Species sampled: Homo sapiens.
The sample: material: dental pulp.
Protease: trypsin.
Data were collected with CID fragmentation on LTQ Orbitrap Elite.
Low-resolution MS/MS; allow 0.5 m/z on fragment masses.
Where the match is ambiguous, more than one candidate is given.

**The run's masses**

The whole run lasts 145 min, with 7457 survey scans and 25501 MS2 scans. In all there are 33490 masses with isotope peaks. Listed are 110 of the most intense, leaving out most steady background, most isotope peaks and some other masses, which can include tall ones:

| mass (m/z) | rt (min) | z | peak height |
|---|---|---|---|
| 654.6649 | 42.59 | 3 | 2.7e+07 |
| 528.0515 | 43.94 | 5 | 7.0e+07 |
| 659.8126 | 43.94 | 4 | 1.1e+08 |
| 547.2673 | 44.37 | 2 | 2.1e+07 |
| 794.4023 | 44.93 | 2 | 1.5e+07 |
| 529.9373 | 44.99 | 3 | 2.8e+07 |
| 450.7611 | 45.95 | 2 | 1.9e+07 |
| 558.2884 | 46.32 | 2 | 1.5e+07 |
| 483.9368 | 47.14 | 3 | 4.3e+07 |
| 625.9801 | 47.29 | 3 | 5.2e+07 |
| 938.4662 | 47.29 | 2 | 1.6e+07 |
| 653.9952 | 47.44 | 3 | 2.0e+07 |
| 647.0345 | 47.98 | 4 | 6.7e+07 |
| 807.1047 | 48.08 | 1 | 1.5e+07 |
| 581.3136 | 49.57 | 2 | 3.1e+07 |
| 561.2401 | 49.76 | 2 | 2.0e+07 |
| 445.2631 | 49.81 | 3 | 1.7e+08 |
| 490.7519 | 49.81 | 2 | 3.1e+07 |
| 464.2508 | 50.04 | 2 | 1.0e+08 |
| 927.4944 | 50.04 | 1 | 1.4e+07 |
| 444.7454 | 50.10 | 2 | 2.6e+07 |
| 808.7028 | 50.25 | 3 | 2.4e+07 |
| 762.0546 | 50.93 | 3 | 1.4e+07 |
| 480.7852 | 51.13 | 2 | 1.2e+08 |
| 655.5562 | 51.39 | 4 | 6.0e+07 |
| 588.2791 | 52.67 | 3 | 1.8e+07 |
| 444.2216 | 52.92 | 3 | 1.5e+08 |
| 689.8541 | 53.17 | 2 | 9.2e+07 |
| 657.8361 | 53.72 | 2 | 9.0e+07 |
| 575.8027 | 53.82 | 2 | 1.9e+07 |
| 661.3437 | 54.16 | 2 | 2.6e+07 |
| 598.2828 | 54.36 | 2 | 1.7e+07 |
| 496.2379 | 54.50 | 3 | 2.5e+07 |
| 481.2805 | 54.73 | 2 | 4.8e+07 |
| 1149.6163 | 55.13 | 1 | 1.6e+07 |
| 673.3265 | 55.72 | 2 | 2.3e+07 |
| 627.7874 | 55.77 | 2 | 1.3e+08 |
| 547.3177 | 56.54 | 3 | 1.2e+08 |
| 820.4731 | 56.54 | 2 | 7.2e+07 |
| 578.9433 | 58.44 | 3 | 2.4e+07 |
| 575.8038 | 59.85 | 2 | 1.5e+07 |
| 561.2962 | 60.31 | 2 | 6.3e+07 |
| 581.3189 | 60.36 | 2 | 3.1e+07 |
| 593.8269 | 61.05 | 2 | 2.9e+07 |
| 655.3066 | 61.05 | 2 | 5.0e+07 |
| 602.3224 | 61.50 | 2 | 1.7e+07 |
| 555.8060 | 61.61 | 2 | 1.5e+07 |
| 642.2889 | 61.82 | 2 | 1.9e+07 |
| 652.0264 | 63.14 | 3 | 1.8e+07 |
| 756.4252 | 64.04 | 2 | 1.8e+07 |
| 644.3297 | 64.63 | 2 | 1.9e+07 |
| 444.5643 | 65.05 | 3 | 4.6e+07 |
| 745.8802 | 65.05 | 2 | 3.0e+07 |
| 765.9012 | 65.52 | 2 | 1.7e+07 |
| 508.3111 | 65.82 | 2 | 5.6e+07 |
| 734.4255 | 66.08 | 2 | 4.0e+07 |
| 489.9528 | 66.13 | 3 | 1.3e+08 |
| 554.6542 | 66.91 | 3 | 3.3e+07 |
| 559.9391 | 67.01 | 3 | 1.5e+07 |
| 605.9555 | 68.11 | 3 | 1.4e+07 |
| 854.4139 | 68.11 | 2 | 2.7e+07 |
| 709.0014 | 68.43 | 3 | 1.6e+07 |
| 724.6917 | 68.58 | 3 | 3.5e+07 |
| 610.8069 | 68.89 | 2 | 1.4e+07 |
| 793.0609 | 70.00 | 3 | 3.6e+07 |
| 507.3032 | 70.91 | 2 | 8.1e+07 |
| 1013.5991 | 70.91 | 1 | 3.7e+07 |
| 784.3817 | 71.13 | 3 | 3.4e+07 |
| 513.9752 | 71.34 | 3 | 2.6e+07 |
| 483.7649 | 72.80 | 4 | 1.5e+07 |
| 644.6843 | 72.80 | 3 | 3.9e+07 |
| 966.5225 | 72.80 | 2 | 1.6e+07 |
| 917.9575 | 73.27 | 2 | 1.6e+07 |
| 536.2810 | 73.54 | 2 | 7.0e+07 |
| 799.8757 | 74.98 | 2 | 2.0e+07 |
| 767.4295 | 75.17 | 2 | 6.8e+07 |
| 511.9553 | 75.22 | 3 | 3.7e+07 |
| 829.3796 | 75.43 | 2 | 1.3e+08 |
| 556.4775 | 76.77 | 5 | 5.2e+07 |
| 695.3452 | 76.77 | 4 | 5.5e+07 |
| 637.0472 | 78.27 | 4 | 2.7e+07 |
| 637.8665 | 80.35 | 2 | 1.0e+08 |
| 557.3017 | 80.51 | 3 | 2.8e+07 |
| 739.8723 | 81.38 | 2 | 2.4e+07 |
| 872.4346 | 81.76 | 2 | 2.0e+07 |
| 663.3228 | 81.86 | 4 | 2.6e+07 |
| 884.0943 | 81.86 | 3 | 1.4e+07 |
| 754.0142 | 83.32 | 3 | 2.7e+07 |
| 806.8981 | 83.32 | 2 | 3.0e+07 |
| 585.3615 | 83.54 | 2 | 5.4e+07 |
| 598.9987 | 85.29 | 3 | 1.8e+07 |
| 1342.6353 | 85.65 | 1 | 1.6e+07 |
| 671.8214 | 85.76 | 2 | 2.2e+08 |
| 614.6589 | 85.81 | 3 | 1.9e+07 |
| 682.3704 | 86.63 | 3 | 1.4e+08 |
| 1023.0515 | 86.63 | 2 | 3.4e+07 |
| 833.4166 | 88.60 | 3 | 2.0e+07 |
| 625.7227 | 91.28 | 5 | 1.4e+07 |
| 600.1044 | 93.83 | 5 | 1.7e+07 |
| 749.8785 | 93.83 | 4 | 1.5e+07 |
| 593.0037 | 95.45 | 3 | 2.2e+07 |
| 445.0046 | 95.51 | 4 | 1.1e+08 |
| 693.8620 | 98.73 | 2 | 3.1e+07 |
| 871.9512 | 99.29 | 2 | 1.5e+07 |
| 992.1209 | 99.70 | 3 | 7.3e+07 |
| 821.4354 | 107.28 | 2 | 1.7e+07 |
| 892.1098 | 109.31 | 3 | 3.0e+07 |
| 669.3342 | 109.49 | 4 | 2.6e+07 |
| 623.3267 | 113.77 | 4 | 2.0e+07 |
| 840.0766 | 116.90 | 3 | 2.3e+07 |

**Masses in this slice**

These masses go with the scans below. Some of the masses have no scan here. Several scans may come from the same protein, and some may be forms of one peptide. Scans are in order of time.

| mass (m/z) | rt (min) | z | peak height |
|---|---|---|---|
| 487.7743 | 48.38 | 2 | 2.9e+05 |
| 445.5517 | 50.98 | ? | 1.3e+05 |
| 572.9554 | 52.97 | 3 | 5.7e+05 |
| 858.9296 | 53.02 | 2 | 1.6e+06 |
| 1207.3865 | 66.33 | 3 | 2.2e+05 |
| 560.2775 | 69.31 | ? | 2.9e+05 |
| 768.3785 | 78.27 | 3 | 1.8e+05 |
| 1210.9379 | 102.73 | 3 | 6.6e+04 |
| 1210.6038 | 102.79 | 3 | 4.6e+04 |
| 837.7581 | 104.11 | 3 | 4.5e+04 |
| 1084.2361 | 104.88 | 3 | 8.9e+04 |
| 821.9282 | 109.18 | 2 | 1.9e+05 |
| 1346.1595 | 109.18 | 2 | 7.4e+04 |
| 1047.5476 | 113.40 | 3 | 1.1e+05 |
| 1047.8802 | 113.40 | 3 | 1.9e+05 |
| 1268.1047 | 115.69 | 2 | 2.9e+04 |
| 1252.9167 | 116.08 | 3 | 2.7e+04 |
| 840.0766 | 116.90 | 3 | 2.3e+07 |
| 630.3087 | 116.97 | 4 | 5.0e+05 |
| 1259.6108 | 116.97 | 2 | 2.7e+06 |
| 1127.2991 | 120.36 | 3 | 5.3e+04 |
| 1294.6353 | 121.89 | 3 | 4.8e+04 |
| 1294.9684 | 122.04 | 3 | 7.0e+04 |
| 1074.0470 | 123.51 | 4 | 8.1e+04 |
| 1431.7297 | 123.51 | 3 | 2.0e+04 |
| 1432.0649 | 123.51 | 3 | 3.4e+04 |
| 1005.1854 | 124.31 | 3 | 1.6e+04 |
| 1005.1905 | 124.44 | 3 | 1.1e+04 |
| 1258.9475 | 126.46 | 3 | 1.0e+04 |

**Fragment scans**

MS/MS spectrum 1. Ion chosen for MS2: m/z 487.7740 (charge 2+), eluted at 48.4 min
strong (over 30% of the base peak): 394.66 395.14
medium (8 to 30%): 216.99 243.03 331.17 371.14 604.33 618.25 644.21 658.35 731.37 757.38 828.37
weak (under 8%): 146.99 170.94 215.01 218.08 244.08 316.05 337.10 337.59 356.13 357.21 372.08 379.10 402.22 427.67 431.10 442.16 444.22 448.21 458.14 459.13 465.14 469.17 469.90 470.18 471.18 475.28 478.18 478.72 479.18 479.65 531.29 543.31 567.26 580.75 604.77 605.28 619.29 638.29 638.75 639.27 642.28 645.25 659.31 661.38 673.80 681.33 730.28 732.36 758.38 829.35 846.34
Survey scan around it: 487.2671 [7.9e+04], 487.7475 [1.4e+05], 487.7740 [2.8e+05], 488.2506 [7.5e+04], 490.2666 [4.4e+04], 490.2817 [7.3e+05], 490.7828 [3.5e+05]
Fragment assignments:
216.99  b2
331.17  y2
371.14  y6-H2O 2+ or y6-NH3 2+
644.21  b6
645.25  b6 iso1
Top candidate: SENLSLRR
P(correct): 0.60
From: Ras-interacting protein 1 (RASIP1, Q5U651), if the peptide is right

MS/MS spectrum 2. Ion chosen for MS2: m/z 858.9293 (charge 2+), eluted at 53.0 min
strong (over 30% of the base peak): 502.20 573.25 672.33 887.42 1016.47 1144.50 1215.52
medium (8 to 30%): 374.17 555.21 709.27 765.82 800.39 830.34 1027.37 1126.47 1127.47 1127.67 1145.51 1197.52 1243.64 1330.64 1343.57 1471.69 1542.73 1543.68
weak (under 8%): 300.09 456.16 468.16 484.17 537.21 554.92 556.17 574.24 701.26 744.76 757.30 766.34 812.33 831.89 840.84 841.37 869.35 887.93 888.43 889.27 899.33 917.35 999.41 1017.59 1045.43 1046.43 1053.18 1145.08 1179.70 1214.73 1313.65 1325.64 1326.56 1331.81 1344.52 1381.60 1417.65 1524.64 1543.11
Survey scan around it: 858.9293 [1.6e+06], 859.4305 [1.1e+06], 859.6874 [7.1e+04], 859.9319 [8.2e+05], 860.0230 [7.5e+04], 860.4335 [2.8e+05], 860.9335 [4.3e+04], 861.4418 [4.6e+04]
Fragment assignments:
300.09  b3
374.17  y3
456.16  b5-H2O
484.17  y4-H2O
502.20  y4
555.21  b6-H2O or y5-H2O
573.25  y5 or b6
672.33  y6
701.26  b7
709.27  y13 2+
765.82  y14 2+
800.39  y7
812.33  b8-H2O
830.34  b8
869.35  y8-H2O
887.42  y8
899.33  b9-H2O
917.35  b9
999.41  y9-NH3
1016.47  y9
1017.59  y9 iso1
1027.37  b10-H2O
1045.43  b10
1046.43  b10 iso1
1126.47  b11-H2O or y10-H2O
1144.50  y10
1197.52  b12-H2O
1215.52  b12
1243.64  y11
1313.65  y12-NH3
1325.64  b13-H2O
1330.64  y12
1331.81  y12 iso1
1343.57  b13
1344.52  b13 iso1
1417.65  y13
1471.69  b14
1524.64  b15-H2O
1542.73  b15
Top candidate: DALSSVQESQVAQQAR
P(correct): 0.99
From: Apolipoprotein C-III (APOC3, P02656)

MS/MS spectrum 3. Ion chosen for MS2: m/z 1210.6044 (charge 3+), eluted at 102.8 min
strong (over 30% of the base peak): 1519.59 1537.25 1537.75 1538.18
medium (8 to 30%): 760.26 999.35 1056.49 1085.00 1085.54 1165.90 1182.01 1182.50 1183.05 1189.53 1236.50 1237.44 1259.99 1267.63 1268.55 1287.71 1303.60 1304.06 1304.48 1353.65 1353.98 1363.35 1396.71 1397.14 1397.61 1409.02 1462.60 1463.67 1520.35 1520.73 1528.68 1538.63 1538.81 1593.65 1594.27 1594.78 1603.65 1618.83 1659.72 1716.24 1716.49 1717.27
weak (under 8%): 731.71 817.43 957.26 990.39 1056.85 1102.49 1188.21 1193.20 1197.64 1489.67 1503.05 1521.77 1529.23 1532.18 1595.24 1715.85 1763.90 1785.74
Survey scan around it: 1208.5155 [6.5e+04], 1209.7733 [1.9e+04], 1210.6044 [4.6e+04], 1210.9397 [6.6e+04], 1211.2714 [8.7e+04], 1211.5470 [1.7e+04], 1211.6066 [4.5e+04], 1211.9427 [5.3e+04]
Fragment assignments:
731.71  y12 2+
760.26  y13 2+
999.35  b19 2+
1056.49  b20 2+
1085.00  b21 2+
1182.50  y21 2+
1197.64  b23 2+
1236.50  y10
1259.99  y22 2+
1267.63  b12
1268.55  b12 iso1
1304.06  y23 2+
1353.65  y24 2+
1397.14  y25 2+
1462.60  y12
1463.67  y12 iso1
1489.67  b28 2+
1519.59  y13
1537.25  y28 2+
1538.18  b29-H2O 2+ or b29-NH3 2+
1593.65  y29 2+ or b15
1594.78  b30-NH3 2+ or b30-H2O 2+
1603.65  b30 2+
1716.24  y31 2+
1763.90  b17
Top candidate: AQDEIPALSVSRPQTGLSFLGPEPEDLEDLYSR
P(correct): 0.99
From: 26S proteasome regulatory subunit 6B (PSMC4, P43686)

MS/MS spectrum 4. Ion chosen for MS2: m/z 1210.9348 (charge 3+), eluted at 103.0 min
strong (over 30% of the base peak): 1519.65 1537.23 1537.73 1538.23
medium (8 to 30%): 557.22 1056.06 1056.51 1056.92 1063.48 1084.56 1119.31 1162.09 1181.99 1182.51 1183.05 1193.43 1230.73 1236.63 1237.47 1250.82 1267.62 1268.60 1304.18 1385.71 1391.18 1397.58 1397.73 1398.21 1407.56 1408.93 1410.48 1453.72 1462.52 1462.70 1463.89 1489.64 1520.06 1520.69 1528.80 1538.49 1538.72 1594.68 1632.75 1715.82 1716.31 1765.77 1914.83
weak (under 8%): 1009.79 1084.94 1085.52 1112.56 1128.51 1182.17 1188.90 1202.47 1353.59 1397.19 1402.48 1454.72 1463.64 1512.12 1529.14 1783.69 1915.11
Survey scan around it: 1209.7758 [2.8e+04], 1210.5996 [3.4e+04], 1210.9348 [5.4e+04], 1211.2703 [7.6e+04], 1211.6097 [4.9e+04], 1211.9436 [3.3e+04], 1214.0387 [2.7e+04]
Fragment assignments:
557.22  b5
1056.51  b20 2+
1063.48  y29 3+
1084.94  b21 2+
1182.51  y21 2+
1236.63  y10
1237.47  y10 iso1
1267.62  b12
1268.60  b12 iso1
1304.18  y23 2+
1353.59  y24 2+
1397.58  y25 2+
1453.72  y26 2+
1462.70  y12
1463.64  y12 iso1
1489.64  b28 2+ or y27 2+
1519.65  y13
1528.80  y28-H2O 2+
1537.73  y28 2+
1594.68  b15 or y29 2+
1632.75  y14
1716.31  y31 2+
Top candidate: AQDEIPALSVSRPQ[Deamidated]TGLSFLGPEPEDLEDLYSR
P(correct): 0.35
From: 26S proteasome regulatory subunit 6B (PSMC4, P43686), if the peptide is right

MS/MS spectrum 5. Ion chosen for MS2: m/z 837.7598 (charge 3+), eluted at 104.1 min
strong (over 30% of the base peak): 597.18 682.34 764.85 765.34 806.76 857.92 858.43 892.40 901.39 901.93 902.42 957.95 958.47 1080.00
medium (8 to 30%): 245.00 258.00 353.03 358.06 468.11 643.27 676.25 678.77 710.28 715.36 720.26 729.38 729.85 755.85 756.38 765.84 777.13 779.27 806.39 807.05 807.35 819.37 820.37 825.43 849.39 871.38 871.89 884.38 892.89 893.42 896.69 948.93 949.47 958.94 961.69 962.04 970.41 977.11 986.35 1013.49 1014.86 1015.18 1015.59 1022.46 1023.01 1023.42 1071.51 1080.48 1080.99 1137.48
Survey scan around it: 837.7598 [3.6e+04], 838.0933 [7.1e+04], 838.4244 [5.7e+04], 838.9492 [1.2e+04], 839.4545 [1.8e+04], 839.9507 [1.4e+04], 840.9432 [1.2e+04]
Fragment assignments:
353.03  b3
468.11  b4
597.18  b5
643.27  y11 2+
678.77  y12 2+
682.34  y18 3+ or a6
710.28  b6
729.38  y13 2+
764.85  y14 2+
779.27  b7-H2O
857.92  y15 2+
901.93  y16 2+
957.95  y17 2+
1023.01  y18 2+
1080.00  y19 2+
1137.48  b10-H2O
Top candidate: [Gln->pyro-Glu]-QQLDELSWATALAEGERDALRR
P(correct): 0.90
From: Synemin (SYNM, O15061)

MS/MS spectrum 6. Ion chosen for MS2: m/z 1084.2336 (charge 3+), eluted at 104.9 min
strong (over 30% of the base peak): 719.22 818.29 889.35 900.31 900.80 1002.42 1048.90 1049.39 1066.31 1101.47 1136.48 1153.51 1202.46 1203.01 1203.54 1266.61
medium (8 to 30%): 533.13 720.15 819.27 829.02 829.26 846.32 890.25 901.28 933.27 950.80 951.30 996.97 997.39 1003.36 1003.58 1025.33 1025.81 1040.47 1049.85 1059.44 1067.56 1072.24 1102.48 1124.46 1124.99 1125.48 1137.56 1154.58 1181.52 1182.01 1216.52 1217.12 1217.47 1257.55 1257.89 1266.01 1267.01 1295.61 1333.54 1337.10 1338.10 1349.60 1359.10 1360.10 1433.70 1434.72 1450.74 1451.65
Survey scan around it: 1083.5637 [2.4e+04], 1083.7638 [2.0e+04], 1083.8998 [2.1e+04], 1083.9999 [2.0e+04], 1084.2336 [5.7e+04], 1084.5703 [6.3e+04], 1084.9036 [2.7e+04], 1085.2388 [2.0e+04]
Fragment assignments:
533.13  y5
719.22  y7
720.15  y7 iso1
818.29  y8
819.27  y8 iso1
889.35  y9
890.25  y9 iso1
900.31  y19 2+
950.80  y20 2+
997.39  b19 2+
1002.42  y10
1003.36  y10 iso1
1048.90  y22 2+
1101.47  y11
1102.48  y11 iso1
1124.99  b22 2+
1136.48  b10-H2O
1137.56  b10-H2O iso1
1181.52  b23 2+
1203.01  y25 2+
1217.12  b24 2+
1257.55  y13
1266.61  b25 2+
1295.61  b26 2+
1360.10  b27 2+
1433.70  b13-H2O
1434.72  b13-H2O iso1
Top candidate: QGLYDR[Deamidated]LPPLPVTPGMEGAGVVIAVGEGVSDR
P(correct): 0.35
From: Synaptic vesicle membrane protein VAT-1 homolog (VAT1, Q99536), if the peptide is right

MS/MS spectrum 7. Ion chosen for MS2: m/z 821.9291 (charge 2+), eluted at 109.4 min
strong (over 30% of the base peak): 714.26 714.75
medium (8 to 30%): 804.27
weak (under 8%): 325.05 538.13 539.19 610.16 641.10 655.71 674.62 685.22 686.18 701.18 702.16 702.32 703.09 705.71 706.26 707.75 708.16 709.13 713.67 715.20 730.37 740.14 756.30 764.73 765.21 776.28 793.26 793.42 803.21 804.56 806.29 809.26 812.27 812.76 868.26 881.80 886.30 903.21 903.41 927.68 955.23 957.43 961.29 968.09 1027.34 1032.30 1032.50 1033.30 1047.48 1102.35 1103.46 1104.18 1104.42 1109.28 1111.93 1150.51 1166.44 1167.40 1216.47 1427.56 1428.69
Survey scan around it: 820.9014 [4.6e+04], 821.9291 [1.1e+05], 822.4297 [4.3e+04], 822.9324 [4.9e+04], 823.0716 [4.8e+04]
Fragment assignments:
538.13  y4
539.19  b5
610.16  b6
685.22  y5
686.18  y5 iso1
714.75  y12 2+
756.30  y6
764.73  y13 2+
868.26  b8-H2O
903.41  y7
957.43  b9
1032.30  y8
1103.46  y9
1104.42  b10
1216.47  y10
1427.56  y12
Top candidate: ITPNLAEFAFSLYR at M+1
P(correct): 0.70
Alternatives: ITPN[Deamidated]LAEFAFSLYR, 0.20
From: Alpha-1-antitrypsin (SERPINA1, P01009)

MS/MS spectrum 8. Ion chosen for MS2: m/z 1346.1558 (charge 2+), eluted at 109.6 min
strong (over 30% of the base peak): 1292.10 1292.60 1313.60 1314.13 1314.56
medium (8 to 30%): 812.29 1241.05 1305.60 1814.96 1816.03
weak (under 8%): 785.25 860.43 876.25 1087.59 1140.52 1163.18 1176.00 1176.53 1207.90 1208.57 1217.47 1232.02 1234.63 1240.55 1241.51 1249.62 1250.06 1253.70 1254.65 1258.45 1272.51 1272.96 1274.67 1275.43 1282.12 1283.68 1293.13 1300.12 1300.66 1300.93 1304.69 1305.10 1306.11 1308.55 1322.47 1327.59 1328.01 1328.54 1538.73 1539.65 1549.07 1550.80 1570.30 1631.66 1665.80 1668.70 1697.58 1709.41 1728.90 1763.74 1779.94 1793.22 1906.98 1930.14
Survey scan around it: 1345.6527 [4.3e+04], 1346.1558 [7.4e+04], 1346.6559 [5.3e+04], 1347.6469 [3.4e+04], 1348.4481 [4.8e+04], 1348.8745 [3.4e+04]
Fragment assignments:
785.25  y6
860.43  b7-NH3
1140.52  y9
1240.55  b10
1253.70  y10
1254.65  y10 iso1
1322.47  b11-NH3
1538.73  y13
1539.65  y13 iso1
1665.80  b14
1814.96  y15
1816.03  y15 iso1
1906.98  b16
1930.14  y16
Top candidate: R[Deamidated]M[Oxidation]PC[Carbamidomethyl]AEDYLSVVLNQLC[Carbamidomethyl]VLHEK
P(correct): 0.20
Alternatives: R[Deamidated]MP[Oxidation]C[Carbamidomethyl]AEDYLSVVLNQLC[Carbamidomethyl]VLHEK, 0.10; RM[Oxidation]PC[Carbamidomethyl]AEDYLSVVLNQLC[Carbamidomethyl]VLHEK at M+1, 0.10
From: Albumin (ALB, P02768), if the peptide is right

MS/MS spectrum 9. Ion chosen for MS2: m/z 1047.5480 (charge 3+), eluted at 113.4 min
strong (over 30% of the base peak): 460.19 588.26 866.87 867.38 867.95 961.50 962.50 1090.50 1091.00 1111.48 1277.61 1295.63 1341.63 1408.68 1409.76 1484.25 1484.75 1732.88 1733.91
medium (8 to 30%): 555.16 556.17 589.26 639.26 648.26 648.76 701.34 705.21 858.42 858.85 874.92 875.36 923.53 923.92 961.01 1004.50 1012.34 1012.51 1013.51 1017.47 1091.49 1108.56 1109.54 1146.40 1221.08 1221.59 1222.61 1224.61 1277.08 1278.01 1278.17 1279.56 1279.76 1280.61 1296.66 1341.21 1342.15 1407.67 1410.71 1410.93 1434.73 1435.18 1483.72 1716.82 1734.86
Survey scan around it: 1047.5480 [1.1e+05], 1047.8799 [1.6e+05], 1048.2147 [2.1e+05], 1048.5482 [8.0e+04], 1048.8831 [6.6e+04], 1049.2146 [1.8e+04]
Fragment assignments:
460.19  y3
556.17  b10 2+ or a5
588.26  y4
589.26  y4 iso1
648.26  b12 2+
701.34  y5
705.21  b13 2+
866.87  y14 2+
923.92  y15 2+
961.50  y7
962.50  y7 iso1
1012.34  b9
1017.47  b19 2+
1091.00  b20 2+
1108.56  y8
1111.48  b10
1221.08  b22 2+
1222.61  y9
1224.61  b11
1277.08  b23 2+
1279.56  y10
1295.63  b12
1296.66  b12 iso1
1341.63  b24 2+
1407.67  y11
1408.68  b13
1409.76  b13 iso1
1484.25  b26 2+
1732.88  y14
Top candidate: SVHPYEVAEVIALPVEQGNFPYLQWVR
P(correct): 0.99
From: Protein CutA (CUTA, O60888)

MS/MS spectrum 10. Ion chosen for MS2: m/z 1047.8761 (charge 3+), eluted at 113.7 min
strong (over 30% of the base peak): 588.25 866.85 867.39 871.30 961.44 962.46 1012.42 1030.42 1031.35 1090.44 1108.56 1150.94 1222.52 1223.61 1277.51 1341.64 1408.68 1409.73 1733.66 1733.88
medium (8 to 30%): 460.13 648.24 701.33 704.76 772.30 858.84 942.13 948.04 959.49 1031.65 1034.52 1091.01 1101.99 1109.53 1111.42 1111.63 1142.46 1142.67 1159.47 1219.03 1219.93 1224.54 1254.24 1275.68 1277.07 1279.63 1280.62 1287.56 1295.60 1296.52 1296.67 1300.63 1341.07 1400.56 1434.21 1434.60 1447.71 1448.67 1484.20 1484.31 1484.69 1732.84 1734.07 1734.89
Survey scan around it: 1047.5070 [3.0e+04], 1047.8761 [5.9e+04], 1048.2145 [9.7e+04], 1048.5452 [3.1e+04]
Compared with scan 9, this peptide measures about 0.98 Da heavier. Shared peaks include scan 9's b23 2+, b24 2+, b26 2+, y3, y4, y5, y7 and y8.
Fragment assignments:
460.13  y3
588.25  y4
648.24  b12 2+
701.33  y5
704.76  b13 2+ or y11 2+
867.39  y14 2+ or b16 2+
959.49  y16 2+
961.44  y7
962.46  y7 iso1
1012.42  b9
1091.01  b20 2+
1108.56  y8
1109.53  y8 iso1
1111.42  b10
1223.61  y9
1277.51  b23 2+
1279.63  y22 2+
1280.62  y10
1295.60  b12
1296.52  b12 iso1
1341.64  b24 2+
1408.68  y11
1434.60  b25 2+
1484.31  b26 2+
1733.66  y14
Top candidate: SVHPYEVAEVIALPVEQGN[Deamidated]FPYLQWVR
P(correct): 0.75
Alternatives: SVHPYEVAEVIALPVEQGNFPYLQWVR at M+1, 0.15; SVHPYEVAEVIALPVEQ[Deamidated]GNFPYLQWVR, 0.10
From: Protein CutA (CUTA, O60888)

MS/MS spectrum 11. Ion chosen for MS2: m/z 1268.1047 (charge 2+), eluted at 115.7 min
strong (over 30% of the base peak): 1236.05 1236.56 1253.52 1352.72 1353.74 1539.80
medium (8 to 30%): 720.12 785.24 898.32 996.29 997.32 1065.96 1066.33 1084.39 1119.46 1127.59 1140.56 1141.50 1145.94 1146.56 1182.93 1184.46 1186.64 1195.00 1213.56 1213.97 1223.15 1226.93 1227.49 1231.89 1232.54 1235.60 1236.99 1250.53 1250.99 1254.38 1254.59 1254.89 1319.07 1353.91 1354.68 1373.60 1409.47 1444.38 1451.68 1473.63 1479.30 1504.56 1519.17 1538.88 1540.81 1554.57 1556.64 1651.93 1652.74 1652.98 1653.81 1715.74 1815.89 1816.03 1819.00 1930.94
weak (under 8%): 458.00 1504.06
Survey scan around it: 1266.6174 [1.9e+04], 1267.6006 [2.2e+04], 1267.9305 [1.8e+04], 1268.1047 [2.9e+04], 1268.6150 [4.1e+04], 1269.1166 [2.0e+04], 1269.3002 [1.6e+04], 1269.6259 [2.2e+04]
Fragment assignments: no ion series assigned
Top candidate: no peptide assigned

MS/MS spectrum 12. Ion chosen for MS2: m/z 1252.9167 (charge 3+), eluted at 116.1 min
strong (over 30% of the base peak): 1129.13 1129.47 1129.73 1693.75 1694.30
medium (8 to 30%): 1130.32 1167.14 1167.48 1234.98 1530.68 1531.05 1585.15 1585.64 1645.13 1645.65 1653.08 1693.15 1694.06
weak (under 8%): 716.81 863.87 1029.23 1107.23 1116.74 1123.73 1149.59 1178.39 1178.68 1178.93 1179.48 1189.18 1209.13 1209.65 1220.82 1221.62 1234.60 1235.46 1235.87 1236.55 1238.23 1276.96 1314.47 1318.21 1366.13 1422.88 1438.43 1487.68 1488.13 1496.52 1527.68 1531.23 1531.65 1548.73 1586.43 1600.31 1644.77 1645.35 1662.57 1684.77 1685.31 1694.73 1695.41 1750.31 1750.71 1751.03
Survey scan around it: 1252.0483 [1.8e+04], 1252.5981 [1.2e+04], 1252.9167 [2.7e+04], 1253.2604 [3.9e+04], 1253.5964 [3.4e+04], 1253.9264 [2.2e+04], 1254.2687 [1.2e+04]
Fragment assignments:
1129.47  y31 3+
1167.48  y32 3+
1209.65  y11
1531.05  y28 2+
1645.65  y30 2+
1693.75  y31 2+
1750.31  y32 2+
Top candidate: EQLPPMSEDFLLDALSEDFSGPQ[Deamidated]NASSLKFEDAK
P(correct): 0.45
Alternatives: EQLPPMSEDFLLDALSEDFSGPQN[Deamidated]ASSLKFEDAK, 0.35
The peaks do not settle the modification site.
From: Calpastatin (CAST, P20810), if the peptide is right

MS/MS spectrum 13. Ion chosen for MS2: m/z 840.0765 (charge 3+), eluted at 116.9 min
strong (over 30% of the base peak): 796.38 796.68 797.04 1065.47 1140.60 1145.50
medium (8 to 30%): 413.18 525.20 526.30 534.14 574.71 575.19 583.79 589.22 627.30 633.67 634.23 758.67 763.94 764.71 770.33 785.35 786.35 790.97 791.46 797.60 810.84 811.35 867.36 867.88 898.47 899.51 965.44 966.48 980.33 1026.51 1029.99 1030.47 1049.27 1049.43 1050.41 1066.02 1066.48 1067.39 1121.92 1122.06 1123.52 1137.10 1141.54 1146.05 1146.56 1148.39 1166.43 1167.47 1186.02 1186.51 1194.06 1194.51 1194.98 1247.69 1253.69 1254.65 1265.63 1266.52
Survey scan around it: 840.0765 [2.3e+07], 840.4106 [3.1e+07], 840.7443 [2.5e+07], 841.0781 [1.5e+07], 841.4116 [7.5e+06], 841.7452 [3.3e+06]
Fragment assignments:
413.18  y3
526.30  y4
583.79  b10 2+
589.22  b5
627.30  y10 2+
785.35  y6
796.68  y20 3+
811.35  b14 2+
867.88  b15 2+
898.47  y7
899.51  y7 iso1
965.44  y16 2+
980.33  b8
1026.51  y8
1029.99  y17 2+
1065.47  y18 2+
1121.92  b19 2+
1123.52  y9-NH3
1140.60  y9
1141.54  y9 iso1
1145.50  y19 2+
1166.43  b10
1167.47  b10 iso1
1186.51  b20 2+
1194.06  y20 2+
1253.69  y10
1254.65  y10 iso1
Top candidate: MPC[Carbamidomethyl]AEDYLSVVLNQLC[Carbamidomethyl]VLHEK
P(correct): 0.99
From: Albumin (ALB, P02768)

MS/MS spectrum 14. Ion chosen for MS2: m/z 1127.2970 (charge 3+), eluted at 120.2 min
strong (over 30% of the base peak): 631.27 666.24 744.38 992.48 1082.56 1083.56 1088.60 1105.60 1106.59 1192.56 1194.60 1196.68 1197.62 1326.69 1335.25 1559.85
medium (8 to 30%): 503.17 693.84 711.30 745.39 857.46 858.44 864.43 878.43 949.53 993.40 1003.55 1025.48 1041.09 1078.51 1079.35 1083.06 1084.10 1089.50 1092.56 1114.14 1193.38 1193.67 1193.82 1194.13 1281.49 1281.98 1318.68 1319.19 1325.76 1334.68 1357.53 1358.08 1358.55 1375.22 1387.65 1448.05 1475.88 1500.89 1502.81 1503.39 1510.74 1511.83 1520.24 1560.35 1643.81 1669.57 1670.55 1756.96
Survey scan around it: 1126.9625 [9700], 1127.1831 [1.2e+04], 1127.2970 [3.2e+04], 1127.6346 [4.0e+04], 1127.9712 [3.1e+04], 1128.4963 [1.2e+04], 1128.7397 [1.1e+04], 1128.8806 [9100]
Fragment assignments:
503.17  y4
631.27  y5
744.38  y6
745.39  y6 iso1
857.46  y7
1082.56  y9
1083.56  b20-H2O 2+
1088.60  b10-H2O
1092.56  b20 2+
1194.60  y21 2+
1196.68  y10
1197.62  y10 iso1
1318.68  b24 2+
1325.76  y11
1335.25  y24 2+
1375.22  b25 2+
1387.65  b13
1500.89  b14
1503.39  b27 2+
1510.74  y13
1511.83  y13 iso1
1520.24  y27 2+
1559.85  b28 2+
1756.96  b16
Top candidate: QVIQQN[Deamidated]PALLPALLQQLGQENPQLLQQISR
P(correct): 0.15
Alternatives: QVIQQNPALLPALLQ[Deamidated]QLGQENPQLLQQISR, 0.15; QVIQQNPALLPALLQQ[Deamidated]LGQENPQLLQQISR, 0.10; QVIQQNPALLPALLQQLGQ[Deamidated]ENPQLLQQISR, 0.10
The peaks do not settle the modification site.
From: UV excision repair protein RAD23 homolog A (RAD23A, P54725), if the peptide is right

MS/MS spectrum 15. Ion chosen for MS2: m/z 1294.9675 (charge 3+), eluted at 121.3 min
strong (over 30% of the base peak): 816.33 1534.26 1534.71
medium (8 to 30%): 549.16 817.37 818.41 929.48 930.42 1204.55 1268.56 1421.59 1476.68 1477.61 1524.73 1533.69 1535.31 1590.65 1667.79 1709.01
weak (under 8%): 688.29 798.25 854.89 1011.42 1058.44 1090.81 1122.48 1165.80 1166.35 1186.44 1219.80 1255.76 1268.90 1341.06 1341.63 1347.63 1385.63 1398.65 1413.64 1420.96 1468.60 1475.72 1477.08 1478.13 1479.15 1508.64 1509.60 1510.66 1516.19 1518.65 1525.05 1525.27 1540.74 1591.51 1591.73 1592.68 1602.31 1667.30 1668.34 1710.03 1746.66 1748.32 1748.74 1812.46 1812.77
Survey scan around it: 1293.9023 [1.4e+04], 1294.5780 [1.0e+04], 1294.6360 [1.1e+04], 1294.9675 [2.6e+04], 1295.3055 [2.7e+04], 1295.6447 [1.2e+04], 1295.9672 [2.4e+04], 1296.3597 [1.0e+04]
Fragment assignments:
549.16  y5
816.33  y8
817.37  y8 iso1
854.89  b16 2+
929.48  y9
1058.44  y10
1186.44  y11
1204.55  b22 2+
1268.56  b23 2+
1475.72  y13
1476.68  y26 2+
1477.61  b26 2+
1508.64  b14
1524.73  b27-H2O 2+
1533.69  b27 2+
1540.74  y27-H2O 2+
1590.65  y14
1591.51  y14 iso1
1667.79  b30 2+
1709.01  b16
1710.03  b16 iso1
1748.32  y32 2+
Top candidate: ILC[Carbamidomethyl]PGGEGFRPNPITVILEDIDEC[Carbamidomethyl]QELPGLC[Carbamidomethyl]QGGK at M+1
P(correct): 0.30
Alternatives: ILC[Carbamidomethyl]PGGEGFRPN[Deamidated]PITVILEDIDEC[Carbamidomethyl]QELPGLC[Carbamidomethyl]QGGK, 0.05
From: Fibrillin-1 (FBN1, P35555), if the peptide is right

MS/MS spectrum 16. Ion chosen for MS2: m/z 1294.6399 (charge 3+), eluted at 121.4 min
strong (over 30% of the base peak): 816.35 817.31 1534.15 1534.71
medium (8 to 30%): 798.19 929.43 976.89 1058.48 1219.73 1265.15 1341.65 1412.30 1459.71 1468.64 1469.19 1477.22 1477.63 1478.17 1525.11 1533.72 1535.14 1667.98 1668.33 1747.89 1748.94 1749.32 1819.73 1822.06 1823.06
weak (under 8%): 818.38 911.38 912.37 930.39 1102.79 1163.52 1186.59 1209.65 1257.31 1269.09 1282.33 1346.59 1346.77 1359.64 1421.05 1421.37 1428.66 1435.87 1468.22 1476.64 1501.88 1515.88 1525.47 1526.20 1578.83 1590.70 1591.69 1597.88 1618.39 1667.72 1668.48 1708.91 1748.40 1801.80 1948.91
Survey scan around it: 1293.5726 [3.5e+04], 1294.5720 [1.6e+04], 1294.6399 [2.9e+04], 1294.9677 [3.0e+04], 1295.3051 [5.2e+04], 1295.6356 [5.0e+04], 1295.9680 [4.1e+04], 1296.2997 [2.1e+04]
Fragment assignments:
816.35  y8
817.31  y8 iso1
929.43  y9
930.39  y9 iso1
1058.48  y10
1186.59  y11
1346.77  y12
1468.64  b26-NH3 2+ or b26-H2O 2+
1477.63  b26 2+
1525.11  b27-H2O 2+ or b27-NH3 2+
1534.15  b27 2+
1590.70  y14
1708.91  b16
1748.40  y32 2+
1801.80  y16-NH3
1822.06  b17
1823.06  b17 iso1
Top candidate: ILC[Carbamidomethyl]PGGEGFRPNPITVILEDIDEC[Carbamidomethyl]QELPGLC[Carbamidomethyl]QGGK
P(correct): 0.90
From: Fibrillin-1 (FBN1, P35555)

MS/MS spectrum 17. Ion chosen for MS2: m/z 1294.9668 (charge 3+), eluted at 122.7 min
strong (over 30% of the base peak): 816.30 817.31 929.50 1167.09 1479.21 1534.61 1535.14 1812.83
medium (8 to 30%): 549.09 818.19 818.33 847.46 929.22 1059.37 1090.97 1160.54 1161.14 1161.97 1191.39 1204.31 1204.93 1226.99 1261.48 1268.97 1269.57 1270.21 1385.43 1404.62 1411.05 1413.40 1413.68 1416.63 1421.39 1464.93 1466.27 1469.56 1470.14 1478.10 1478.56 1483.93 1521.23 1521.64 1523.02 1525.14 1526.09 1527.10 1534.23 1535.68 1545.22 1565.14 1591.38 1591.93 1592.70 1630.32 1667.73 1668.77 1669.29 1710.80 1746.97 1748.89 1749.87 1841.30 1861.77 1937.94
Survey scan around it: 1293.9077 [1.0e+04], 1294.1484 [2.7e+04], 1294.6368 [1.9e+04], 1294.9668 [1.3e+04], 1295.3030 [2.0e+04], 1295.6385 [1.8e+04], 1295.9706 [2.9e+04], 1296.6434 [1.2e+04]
Fragment assignments:
549.09  y5
816.30  y8
929.50  y9
1090.97  b20 2+
1204.93  b22 2+
1269.57  b23 2+
1413.40  b25 2+
1478.10  b26 2+
1525.14  b27-H2O 2+
1534.61  b27 2+
1667.73  b30 2+
1748.89  y32 2+
Top candidate: ILC[Carbamidomethyl]PGGEGFRPN[Deamidated]PITVILEDIDEC[Carbamidomethyl]QELPGLC[Carbamidomethyl]QGGK
P(correct): 0.30
Alternatives: ILC[Carbamidomethyl]PGGEGFRPNPITVILEDIDEC[Carbamidomethyl]Q[Deamidated]ELPGLC[Carbamidomethyl]QGGK, 0.15
The peaks do not settle the modification site.
From: Fibrillin-1 (FBN1, P35555), if the peptide is right

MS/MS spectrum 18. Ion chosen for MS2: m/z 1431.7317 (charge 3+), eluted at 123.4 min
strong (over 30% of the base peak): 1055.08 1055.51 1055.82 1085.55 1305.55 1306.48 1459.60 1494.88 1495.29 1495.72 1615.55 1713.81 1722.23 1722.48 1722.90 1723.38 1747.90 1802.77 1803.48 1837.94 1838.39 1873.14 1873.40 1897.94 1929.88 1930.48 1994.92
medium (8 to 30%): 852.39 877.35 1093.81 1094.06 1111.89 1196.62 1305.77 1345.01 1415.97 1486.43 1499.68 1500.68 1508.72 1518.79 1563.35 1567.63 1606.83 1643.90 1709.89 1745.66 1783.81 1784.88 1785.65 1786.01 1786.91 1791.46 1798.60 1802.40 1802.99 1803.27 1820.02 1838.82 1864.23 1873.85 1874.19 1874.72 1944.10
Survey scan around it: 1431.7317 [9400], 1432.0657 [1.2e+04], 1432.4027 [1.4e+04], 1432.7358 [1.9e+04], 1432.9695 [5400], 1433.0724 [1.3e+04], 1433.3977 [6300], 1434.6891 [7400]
Fragment assignments:
877.35  y6
1085.55  y8
1093.81  b21 2+
1196.62  y20 2+ or y9-H2O
1305.55  b12
1495.29  y26 2+
1499.68  y11
1500.68  y11 iso1
1643.90  b15
1709.89  y13-H2O
1722.23  y30 2+
1783.81  b17-H2O
1873.40  y33 2+
1897.94  y15
1929.88  y34 2+
Top candidate: GHLQIAAC[Carbamidomethyl]PNQDPLQGTTGLIPLLGIDVWEHAYYLQYK
P(correct): 0.90
From: Superoxide dismutase [Mn], mitochondrial (SOD2, P04179)

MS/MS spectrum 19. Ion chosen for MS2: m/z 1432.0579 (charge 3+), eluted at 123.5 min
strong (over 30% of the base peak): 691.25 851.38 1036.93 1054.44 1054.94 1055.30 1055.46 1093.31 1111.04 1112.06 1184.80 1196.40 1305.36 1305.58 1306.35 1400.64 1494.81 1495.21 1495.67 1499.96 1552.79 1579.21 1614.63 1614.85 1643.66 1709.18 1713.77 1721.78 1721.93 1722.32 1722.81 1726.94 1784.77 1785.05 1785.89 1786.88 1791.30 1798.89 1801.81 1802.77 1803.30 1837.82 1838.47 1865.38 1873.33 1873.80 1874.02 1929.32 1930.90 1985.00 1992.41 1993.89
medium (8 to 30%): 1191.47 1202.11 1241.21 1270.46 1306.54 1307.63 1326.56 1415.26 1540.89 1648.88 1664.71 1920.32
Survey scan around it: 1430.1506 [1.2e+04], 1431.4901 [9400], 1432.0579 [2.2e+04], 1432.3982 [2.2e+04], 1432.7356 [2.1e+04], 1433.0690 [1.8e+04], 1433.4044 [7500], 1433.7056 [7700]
Fragment assignments:
851.38  b8 or b16 2+
1191.47  b11
1196.40  y20 2+
1202.11  y31 3+
1400.64  y10
1495.21  y26 2+
1499.96  y11
1540.89  b29 2+
1552.79  y27 2+
1614.63  y12
1664.71  b31-H2O 2+ or y29-H2O 2+
1722.81  y30 2+
1785.05  y14
1785.89  y14 iso1
1791.30  b33 2+
1802.77  y31 2+ or b17
1837.82  y32 2+
1873.33  y33 2+
1920.32  b35-H2O 2+
1929.32  b35 2+
1993.89  y35 2+
Top candidate: GHLQIAAC[Carbamidomethyl]PN[Deamidated]QDPLQGTTGLIPLLGIDVWEHAYYLQYK
P(correct): 0.40
Alternatives: GHLQIAAC[Carbamidomethyl]PNQ[Deamidated]DPLQGTTGLIPLLGIDVWEHAYYLQYK, 0.20; GHLQIAAC[Carbamidomethyl]PNQDPLQ[Deamidated]GTTGLIPLLGIDVWEHAYYLQYK, 0.15
The peaks do not settle the modification site.
From: Superoxide dismutase [Mn], mitochondrial (SOD2, P04179), if the peptide is right

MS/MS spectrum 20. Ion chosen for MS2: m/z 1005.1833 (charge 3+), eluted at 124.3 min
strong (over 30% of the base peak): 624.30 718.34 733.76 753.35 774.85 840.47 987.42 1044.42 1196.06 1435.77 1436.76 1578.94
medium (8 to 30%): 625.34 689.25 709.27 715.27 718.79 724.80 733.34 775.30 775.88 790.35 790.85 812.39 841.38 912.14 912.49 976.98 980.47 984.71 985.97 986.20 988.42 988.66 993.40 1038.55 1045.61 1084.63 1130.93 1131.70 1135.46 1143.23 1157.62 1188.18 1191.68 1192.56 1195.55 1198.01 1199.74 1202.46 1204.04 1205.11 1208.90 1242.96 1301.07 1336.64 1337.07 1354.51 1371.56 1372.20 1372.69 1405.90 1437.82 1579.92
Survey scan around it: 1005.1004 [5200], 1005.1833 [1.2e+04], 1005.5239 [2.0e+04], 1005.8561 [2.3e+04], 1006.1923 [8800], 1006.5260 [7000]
Fragment assignments:
624.30  y6
625.34  y6 iso1
718.34  y13 2+
733.76  b13 2+
753.35  y7
774.85  y14 2+
790.35  b14 2+
840.47  y8
841.38  y8 iso1
912.14  b16 2+
980.47  y18 2+
985.97  b17 2+
987.42  y9
988.42  y9 iso1
1044.42  y10
1045.61  y10 iso1
1130.93  b20 2+ or y21-H2O 2+
1191.68  y11
1196.06  b21 2+
1204.04  y22 2+
1301.07  b23 2+
1336.64  b24 2+
1371.56  b25 2+
1435.77  y13
1578.94  b14
1579.92  b14 iso1
Top candidate: QLDSYKN[Deamidated]GFLNLALPFFGFSEPLAAPR
P(correct): 0.85
Alternatives: QLDSYKNGFLN[Deamidated]LALPFFGFSEPLAAPR, 0.05; Q[Deamidated]LDSYKNGFLNLALPFFGFSEPLAAPR, 0.05
The peaks do not settle the modification site.
From: Ubiquitin-like modifier-activating enzyme 1 (UBA1, P22314)

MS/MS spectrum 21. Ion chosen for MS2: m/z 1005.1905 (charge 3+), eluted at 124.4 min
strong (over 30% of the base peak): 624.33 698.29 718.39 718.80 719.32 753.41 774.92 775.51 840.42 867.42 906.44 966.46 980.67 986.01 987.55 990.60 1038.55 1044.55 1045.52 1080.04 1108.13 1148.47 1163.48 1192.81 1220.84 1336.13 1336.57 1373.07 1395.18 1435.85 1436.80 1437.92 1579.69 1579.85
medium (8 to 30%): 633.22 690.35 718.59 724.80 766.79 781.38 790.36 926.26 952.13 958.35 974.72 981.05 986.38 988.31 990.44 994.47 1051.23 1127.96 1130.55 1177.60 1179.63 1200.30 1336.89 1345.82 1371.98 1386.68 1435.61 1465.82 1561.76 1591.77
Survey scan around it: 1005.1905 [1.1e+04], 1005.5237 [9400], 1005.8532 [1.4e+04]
Same precursor as scan 20 and at about the same time. Recurring here: scan 20's y7, y8, y9, y10, y13, y13 2+, y14 2+ and y18 2+.
Fragment assignments:
624.33  y6
718.80  y13 2+
753.41  y7
774.92  y14 2+
781.38  b14-NH3 2+ or b14-H2O 2+
790.36  b14 2+
840.42  y8
867.42  y16 2+
980.67  y18 2+
987.55  y9
1044.55  y10
1336.57  b24 2+
1371.98  b25 2+
1386.68  y25 2+
1435.85  y13
1436.80  y13 iso1
1465.82  b13
1561.76  b14-NH3
Top candidate: QLDSYKN[Deamidated]GFLNLALPFFGFSEPLAAPR
P(correct): 0.55
Alternatives: QLDSYKNGFLN[Deamidated]LALPFFGFSEPLAAPR, 0.30; Q[Deamidated]LDSYKNGFLNLALPFFGFSEPLAAPR, 0.05
The peaks do not settle the modification site.
From: Ubiquitin-like modifier-activating enzyme 1 (UBA1, P22314)

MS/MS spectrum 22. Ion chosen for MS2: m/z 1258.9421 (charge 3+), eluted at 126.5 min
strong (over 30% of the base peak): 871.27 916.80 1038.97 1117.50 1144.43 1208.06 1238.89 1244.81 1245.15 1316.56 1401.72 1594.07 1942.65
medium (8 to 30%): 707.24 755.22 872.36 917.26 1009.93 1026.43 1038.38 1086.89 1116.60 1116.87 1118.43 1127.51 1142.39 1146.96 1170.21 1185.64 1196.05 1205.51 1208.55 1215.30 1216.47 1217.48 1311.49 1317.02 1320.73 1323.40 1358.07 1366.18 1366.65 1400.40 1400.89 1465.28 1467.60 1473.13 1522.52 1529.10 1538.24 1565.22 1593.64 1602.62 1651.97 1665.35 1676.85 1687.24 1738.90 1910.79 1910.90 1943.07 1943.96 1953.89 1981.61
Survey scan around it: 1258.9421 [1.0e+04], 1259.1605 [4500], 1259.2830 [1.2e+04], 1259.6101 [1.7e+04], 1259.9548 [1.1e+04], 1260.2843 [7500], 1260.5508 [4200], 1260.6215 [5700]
Fragment assignments:
916.80  y16 2+
917.26  b9
1009.93  y17 2+
1026.43  y8
1038.97  y18 2+
1117.50  y19 2+
1144.43  b11
1208.55  y10-H2O
1215.30  b12
1216.47  y21 2+
1316.56  y23 2+
1473.13  y26 2+
1538.24  y27 2+
1942.65  b18
Top candidate: DALSSVQESQVAQQAR[Deamidated]GWVTDGFSSLKDYWSTVK
P(correct): 0.70
From: Apolipoprotein C-III (APOC3, P02656), if the peptide is right

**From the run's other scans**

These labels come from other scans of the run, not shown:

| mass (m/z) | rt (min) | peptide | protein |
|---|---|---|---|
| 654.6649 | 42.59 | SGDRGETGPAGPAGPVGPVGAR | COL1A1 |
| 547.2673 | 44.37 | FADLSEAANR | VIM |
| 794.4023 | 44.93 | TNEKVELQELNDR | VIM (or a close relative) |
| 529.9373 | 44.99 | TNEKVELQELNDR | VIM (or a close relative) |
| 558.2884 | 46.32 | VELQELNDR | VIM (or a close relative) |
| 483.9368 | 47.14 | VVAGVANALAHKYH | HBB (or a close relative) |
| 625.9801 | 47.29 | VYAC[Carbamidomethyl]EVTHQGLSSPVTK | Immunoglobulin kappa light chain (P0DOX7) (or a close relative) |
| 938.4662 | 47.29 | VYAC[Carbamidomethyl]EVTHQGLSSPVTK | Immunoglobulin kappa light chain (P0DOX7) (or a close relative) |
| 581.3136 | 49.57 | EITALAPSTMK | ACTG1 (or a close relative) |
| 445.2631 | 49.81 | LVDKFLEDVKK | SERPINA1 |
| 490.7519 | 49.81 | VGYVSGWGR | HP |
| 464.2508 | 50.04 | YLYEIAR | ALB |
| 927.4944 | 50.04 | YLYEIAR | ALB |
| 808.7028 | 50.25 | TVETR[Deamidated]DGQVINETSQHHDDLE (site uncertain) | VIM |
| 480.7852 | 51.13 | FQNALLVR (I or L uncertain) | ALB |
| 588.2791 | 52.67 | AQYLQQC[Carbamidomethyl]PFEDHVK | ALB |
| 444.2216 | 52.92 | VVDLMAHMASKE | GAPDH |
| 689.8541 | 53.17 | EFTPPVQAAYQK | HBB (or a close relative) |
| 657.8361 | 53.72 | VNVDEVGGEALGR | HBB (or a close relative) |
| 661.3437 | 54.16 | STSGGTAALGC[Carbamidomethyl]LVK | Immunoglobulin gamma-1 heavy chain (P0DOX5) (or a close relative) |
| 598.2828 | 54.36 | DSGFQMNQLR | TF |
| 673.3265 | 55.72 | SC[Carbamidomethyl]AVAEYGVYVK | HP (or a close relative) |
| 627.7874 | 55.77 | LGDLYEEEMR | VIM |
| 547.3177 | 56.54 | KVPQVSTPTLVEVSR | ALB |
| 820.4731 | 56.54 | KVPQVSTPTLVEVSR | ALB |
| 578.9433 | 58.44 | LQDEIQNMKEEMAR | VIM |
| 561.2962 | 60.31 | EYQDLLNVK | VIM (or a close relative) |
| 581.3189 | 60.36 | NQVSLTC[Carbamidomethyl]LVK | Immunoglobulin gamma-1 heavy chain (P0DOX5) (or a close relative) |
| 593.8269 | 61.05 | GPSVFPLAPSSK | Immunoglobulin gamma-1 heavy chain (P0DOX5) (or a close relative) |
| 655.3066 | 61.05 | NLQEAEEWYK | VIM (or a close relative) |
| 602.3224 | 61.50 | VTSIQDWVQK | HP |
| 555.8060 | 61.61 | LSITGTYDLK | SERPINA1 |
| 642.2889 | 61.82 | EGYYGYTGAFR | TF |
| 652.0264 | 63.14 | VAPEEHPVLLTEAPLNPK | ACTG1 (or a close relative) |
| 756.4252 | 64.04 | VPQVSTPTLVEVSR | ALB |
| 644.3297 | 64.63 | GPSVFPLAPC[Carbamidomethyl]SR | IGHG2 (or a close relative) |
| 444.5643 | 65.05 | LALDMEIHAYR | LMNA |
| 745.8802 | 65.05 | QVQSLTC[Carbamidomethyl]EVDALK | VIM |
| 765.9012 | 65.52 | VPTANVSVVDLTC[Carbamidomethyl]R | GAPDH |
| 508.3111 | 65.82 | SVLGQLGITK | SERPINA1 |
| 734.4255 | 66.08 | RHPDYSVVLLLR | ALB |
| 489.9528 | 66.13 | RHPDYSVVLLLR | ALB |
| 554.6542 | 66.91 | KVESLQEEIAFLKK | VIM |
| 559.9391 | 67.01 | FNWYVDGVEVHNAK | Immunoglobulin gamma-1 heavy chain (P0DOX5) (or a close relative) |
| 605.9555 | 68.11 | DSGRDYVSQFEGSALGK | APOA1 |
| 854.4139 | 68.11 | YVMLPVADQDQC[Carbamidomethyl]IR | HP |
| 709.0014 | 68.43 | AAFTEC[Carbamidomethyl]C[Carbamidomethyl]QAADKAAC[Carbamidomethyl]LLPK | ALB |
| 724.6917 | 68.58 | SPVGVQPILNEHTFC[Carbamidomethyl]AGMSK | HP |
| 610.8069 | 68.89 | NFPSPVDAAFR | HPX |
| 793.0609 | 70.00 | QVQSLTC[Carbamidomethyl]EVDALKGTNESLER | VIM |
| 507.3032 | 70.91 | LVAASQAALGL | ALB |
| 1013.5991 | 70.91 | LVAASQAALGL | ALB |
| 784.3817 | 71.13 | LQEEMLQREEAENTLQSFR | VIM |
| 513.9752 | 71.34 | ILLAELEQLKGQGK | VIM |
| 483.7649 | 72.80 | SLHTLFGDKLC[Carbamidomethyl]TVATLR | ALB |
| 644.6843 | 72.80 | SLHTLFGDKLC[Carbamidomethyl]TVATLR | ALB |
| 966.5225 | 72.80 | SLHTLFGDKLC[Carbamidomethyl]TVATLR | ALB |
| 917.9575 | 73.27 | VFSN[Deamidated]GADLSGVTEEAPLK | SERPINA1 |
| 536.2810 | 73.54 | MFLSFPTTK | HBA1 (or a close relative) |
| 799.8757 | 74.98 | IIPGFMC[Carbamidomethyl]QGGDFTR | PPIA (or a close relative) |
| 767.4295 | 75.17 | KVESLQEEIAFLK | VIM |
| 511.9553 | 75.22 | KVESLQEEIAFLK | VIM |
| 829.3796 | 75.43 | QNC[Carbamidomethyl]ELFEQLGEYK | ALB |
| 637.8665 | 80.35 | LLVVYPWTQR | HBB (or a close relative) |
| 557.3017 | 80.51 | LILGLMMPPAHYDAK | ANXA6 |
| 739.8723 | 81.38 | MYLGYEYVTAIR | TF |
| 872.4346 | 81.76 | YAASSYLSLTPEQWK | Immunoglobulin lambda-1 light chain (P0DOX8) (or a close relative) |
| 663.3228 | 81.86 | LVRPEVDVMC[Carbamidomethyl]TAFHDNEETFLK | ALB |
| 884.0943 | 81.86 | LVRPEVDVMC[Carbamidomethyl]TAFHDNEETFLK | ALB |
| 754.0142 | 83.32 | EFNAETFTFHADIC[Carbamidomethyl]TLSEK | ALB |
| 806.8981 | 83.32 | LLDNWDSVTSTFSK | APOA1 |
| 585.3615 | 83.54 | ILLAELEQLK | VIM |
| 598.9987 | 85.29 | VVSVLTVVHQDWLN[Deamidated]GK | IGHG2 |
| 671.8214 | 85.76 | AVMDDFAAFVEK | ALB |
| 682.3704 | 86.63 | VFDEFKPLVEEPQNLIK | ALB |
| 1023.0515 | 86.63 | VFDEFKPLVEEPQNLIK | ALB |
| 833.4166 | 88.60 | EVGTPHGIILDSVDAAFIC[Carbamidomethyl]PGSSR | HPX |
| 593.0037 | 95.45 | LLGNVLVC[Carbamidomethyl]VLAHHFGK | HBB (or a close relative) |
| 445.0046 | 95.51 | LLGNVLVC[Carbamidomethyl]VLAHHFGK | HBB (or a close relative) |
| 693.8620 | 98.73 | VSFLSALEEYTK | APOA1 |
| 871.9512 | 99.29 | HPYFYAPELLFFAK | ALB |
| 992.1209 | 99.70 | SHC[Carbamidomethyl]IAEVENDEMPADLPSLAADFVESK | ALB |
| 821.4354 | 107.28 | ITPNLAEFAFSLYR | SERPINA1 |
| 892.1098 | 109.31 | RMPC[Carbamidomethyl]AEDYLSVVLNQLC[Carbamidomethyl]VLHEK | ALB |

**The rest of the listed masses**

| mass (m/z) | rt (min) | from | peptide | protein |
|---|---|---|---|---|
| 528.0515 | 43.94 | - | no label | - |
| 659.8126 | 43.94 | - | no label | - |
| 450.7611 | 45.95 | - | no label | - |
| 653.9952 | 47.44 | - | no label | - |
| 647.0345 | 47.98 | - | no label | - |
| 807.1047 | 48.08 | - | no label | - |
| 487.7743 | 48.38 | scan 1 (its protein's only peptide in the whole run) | SENLSLRR (uncertain) | RASIP1, if the peptide is right (rests on one peptide) |
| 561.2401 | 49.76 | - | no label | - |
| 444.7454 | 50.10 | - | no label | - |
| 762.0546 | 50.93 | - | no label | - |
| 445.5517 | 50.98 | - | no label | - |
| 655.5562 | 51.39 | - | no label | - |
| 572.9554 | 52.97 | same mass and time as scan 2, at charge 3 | DALSSVQESQVAQQAR | APOC3 |
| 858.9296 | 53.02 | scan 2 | DALSSVQESQVAQQAR | APOC3 |
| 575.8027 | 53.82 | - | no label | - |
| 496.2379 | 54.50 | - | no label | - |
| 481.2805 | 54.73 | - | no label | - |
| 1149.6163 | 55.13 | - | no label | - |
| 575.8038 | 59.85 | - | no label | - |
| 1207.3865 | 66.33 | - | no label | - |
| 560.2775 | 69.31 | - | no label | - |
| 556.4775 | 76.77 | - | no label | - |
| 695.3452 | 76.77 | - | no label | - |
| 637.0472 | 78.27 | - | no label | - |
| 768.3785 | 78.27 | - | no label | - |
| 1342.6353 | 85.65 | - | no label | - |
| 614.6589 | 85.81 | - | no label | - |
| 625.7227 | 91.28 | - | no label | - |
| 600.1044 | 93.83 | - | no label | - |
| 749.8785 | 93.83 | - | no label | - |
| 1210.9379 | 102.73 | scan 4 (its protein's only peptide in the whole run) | AQDEIPALSVSRPQ[Deamidated]TGLSFLGPEPEDLEDLYSR (only a guess) | PSMC4, if the peptide is right (rests on one peptide) |
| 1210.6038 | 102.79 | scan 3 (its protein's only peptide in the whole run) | AQDEIPALSVSRPQTGLSFLGPEPEDLEDLYSR | PSMC4 (rests on one peptide) |
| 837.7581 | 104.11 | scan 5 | [Gln->pyro-Glu]-QQLDELSWATALAEGERDALRR | SYNM |
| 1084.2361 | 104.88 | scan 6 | QGLYDR[Deamidated]LPPLPVTPGMEGAGVVIAVGEGVSDR (only a guess) | VAT1, if the peptide is right |
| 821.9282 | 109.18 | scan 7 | ITPNLAEFAFSLYR at M+1 (modification uncertain) | SERPINA1 |
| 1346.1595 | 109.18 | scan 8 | R[Deamidated]M[Oxidation]PC[Carbamidomethyl]AEDYLSVVLNQLC[Carbamidomethyl]VLHEK (only a guess) | ALB, if the peptide is right |
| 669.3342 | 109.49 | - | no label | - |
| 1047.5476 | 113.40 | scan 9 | SVHPYEVAEVIALPVEQGNFPYLQWVR | CUTA |
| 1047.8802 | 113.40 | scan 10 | SVHPYEVAEVIALPVEQGN[Deamidated]FPYLQWVR (modification uncertain) | CUTA |
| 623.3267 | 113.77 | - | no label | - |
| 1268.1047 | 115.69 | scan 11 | no label | - |
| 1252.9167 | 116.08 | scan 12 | EQLPPMSEDFLLDALSEDFSGPQ[Deamidated]NASSLKFEDAK (only a guess) | CAST, if the peptide is right |
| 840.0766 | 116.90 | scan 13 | MPC[Carbamidomethyl]AEDYLSVVLNQLC[Carbamidomethyl]VLHEK | ALB |
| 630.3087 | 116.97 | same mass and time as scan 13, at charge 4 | MPC[Carbamidomethyl]AEDYLSVVLNQLC[Carbamidomethyl]VLHEK | ALB |
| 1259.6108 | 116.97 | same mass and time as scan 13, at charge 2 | MPC[Carbamidomethyl]AEDYLSVVLNQLC[Carbamidomethyl]VLHEK | ALB |
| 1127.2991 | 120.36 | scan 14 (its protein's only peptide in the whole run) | QVIQQN[Deamidated]PALLPALLQQLGQENPQLLQQISR (only a guess) | RAD23A, if the peptide is right (rests on one peptide) |
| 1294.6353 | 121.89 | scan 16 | ILC[Carbamidomethyl]PGGEGFRPNPITVILEDIDEC[Carbamidomethyl]QELPGLC[Carbamidomethyl]QGGK | FBN1 |
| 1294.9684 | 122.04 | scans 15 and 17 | ILC[Carbamidomethyl]PGGEGFRPN[Deamidated]PITVILEDIDEC[Carbamidomethyl]QELPGLC[Carbamidomethyl]QGGK (only a guess) | FBN1, if the peptide is right |
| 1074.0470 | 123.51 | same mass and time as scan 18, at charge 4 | GHLQIAAC[Carbamidomethyl]PNQDPLQGTTGLIPLLGIDVWEHAYYLQYK | SOD2 |
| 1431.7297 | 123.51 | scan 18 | GHLQIAAC[Carbamidomethyl]PNQDPLQGTTGLIPLLGIDVWEHAYYLQYK | SOD2 |
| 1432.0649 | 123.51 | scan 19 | GHLQIAAC[Carbamidomethyl]PN[Deamidated]QDPLQGTTGLIPLLGIDVWEHAYYLQYK (only a guess) | SOD2, if the peptide is right |
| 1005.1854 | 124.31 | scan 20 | QLDSYKN[Deamidated]GFLNLALPFFGFSEPLAAPR (site uncertain) | UBA1 |
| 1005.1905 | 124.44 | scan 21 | QLDSYKN[Deamidated]GFLNLALPFFGFSEPLAAPR (site uncertain) | UBA1 |
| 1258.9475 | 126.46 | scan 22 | DALSSVQESQVAQQAR[Deamidated]GWVTDGFSSLKDYWSTVK (uncertain) | APOC3, if the peptide is right |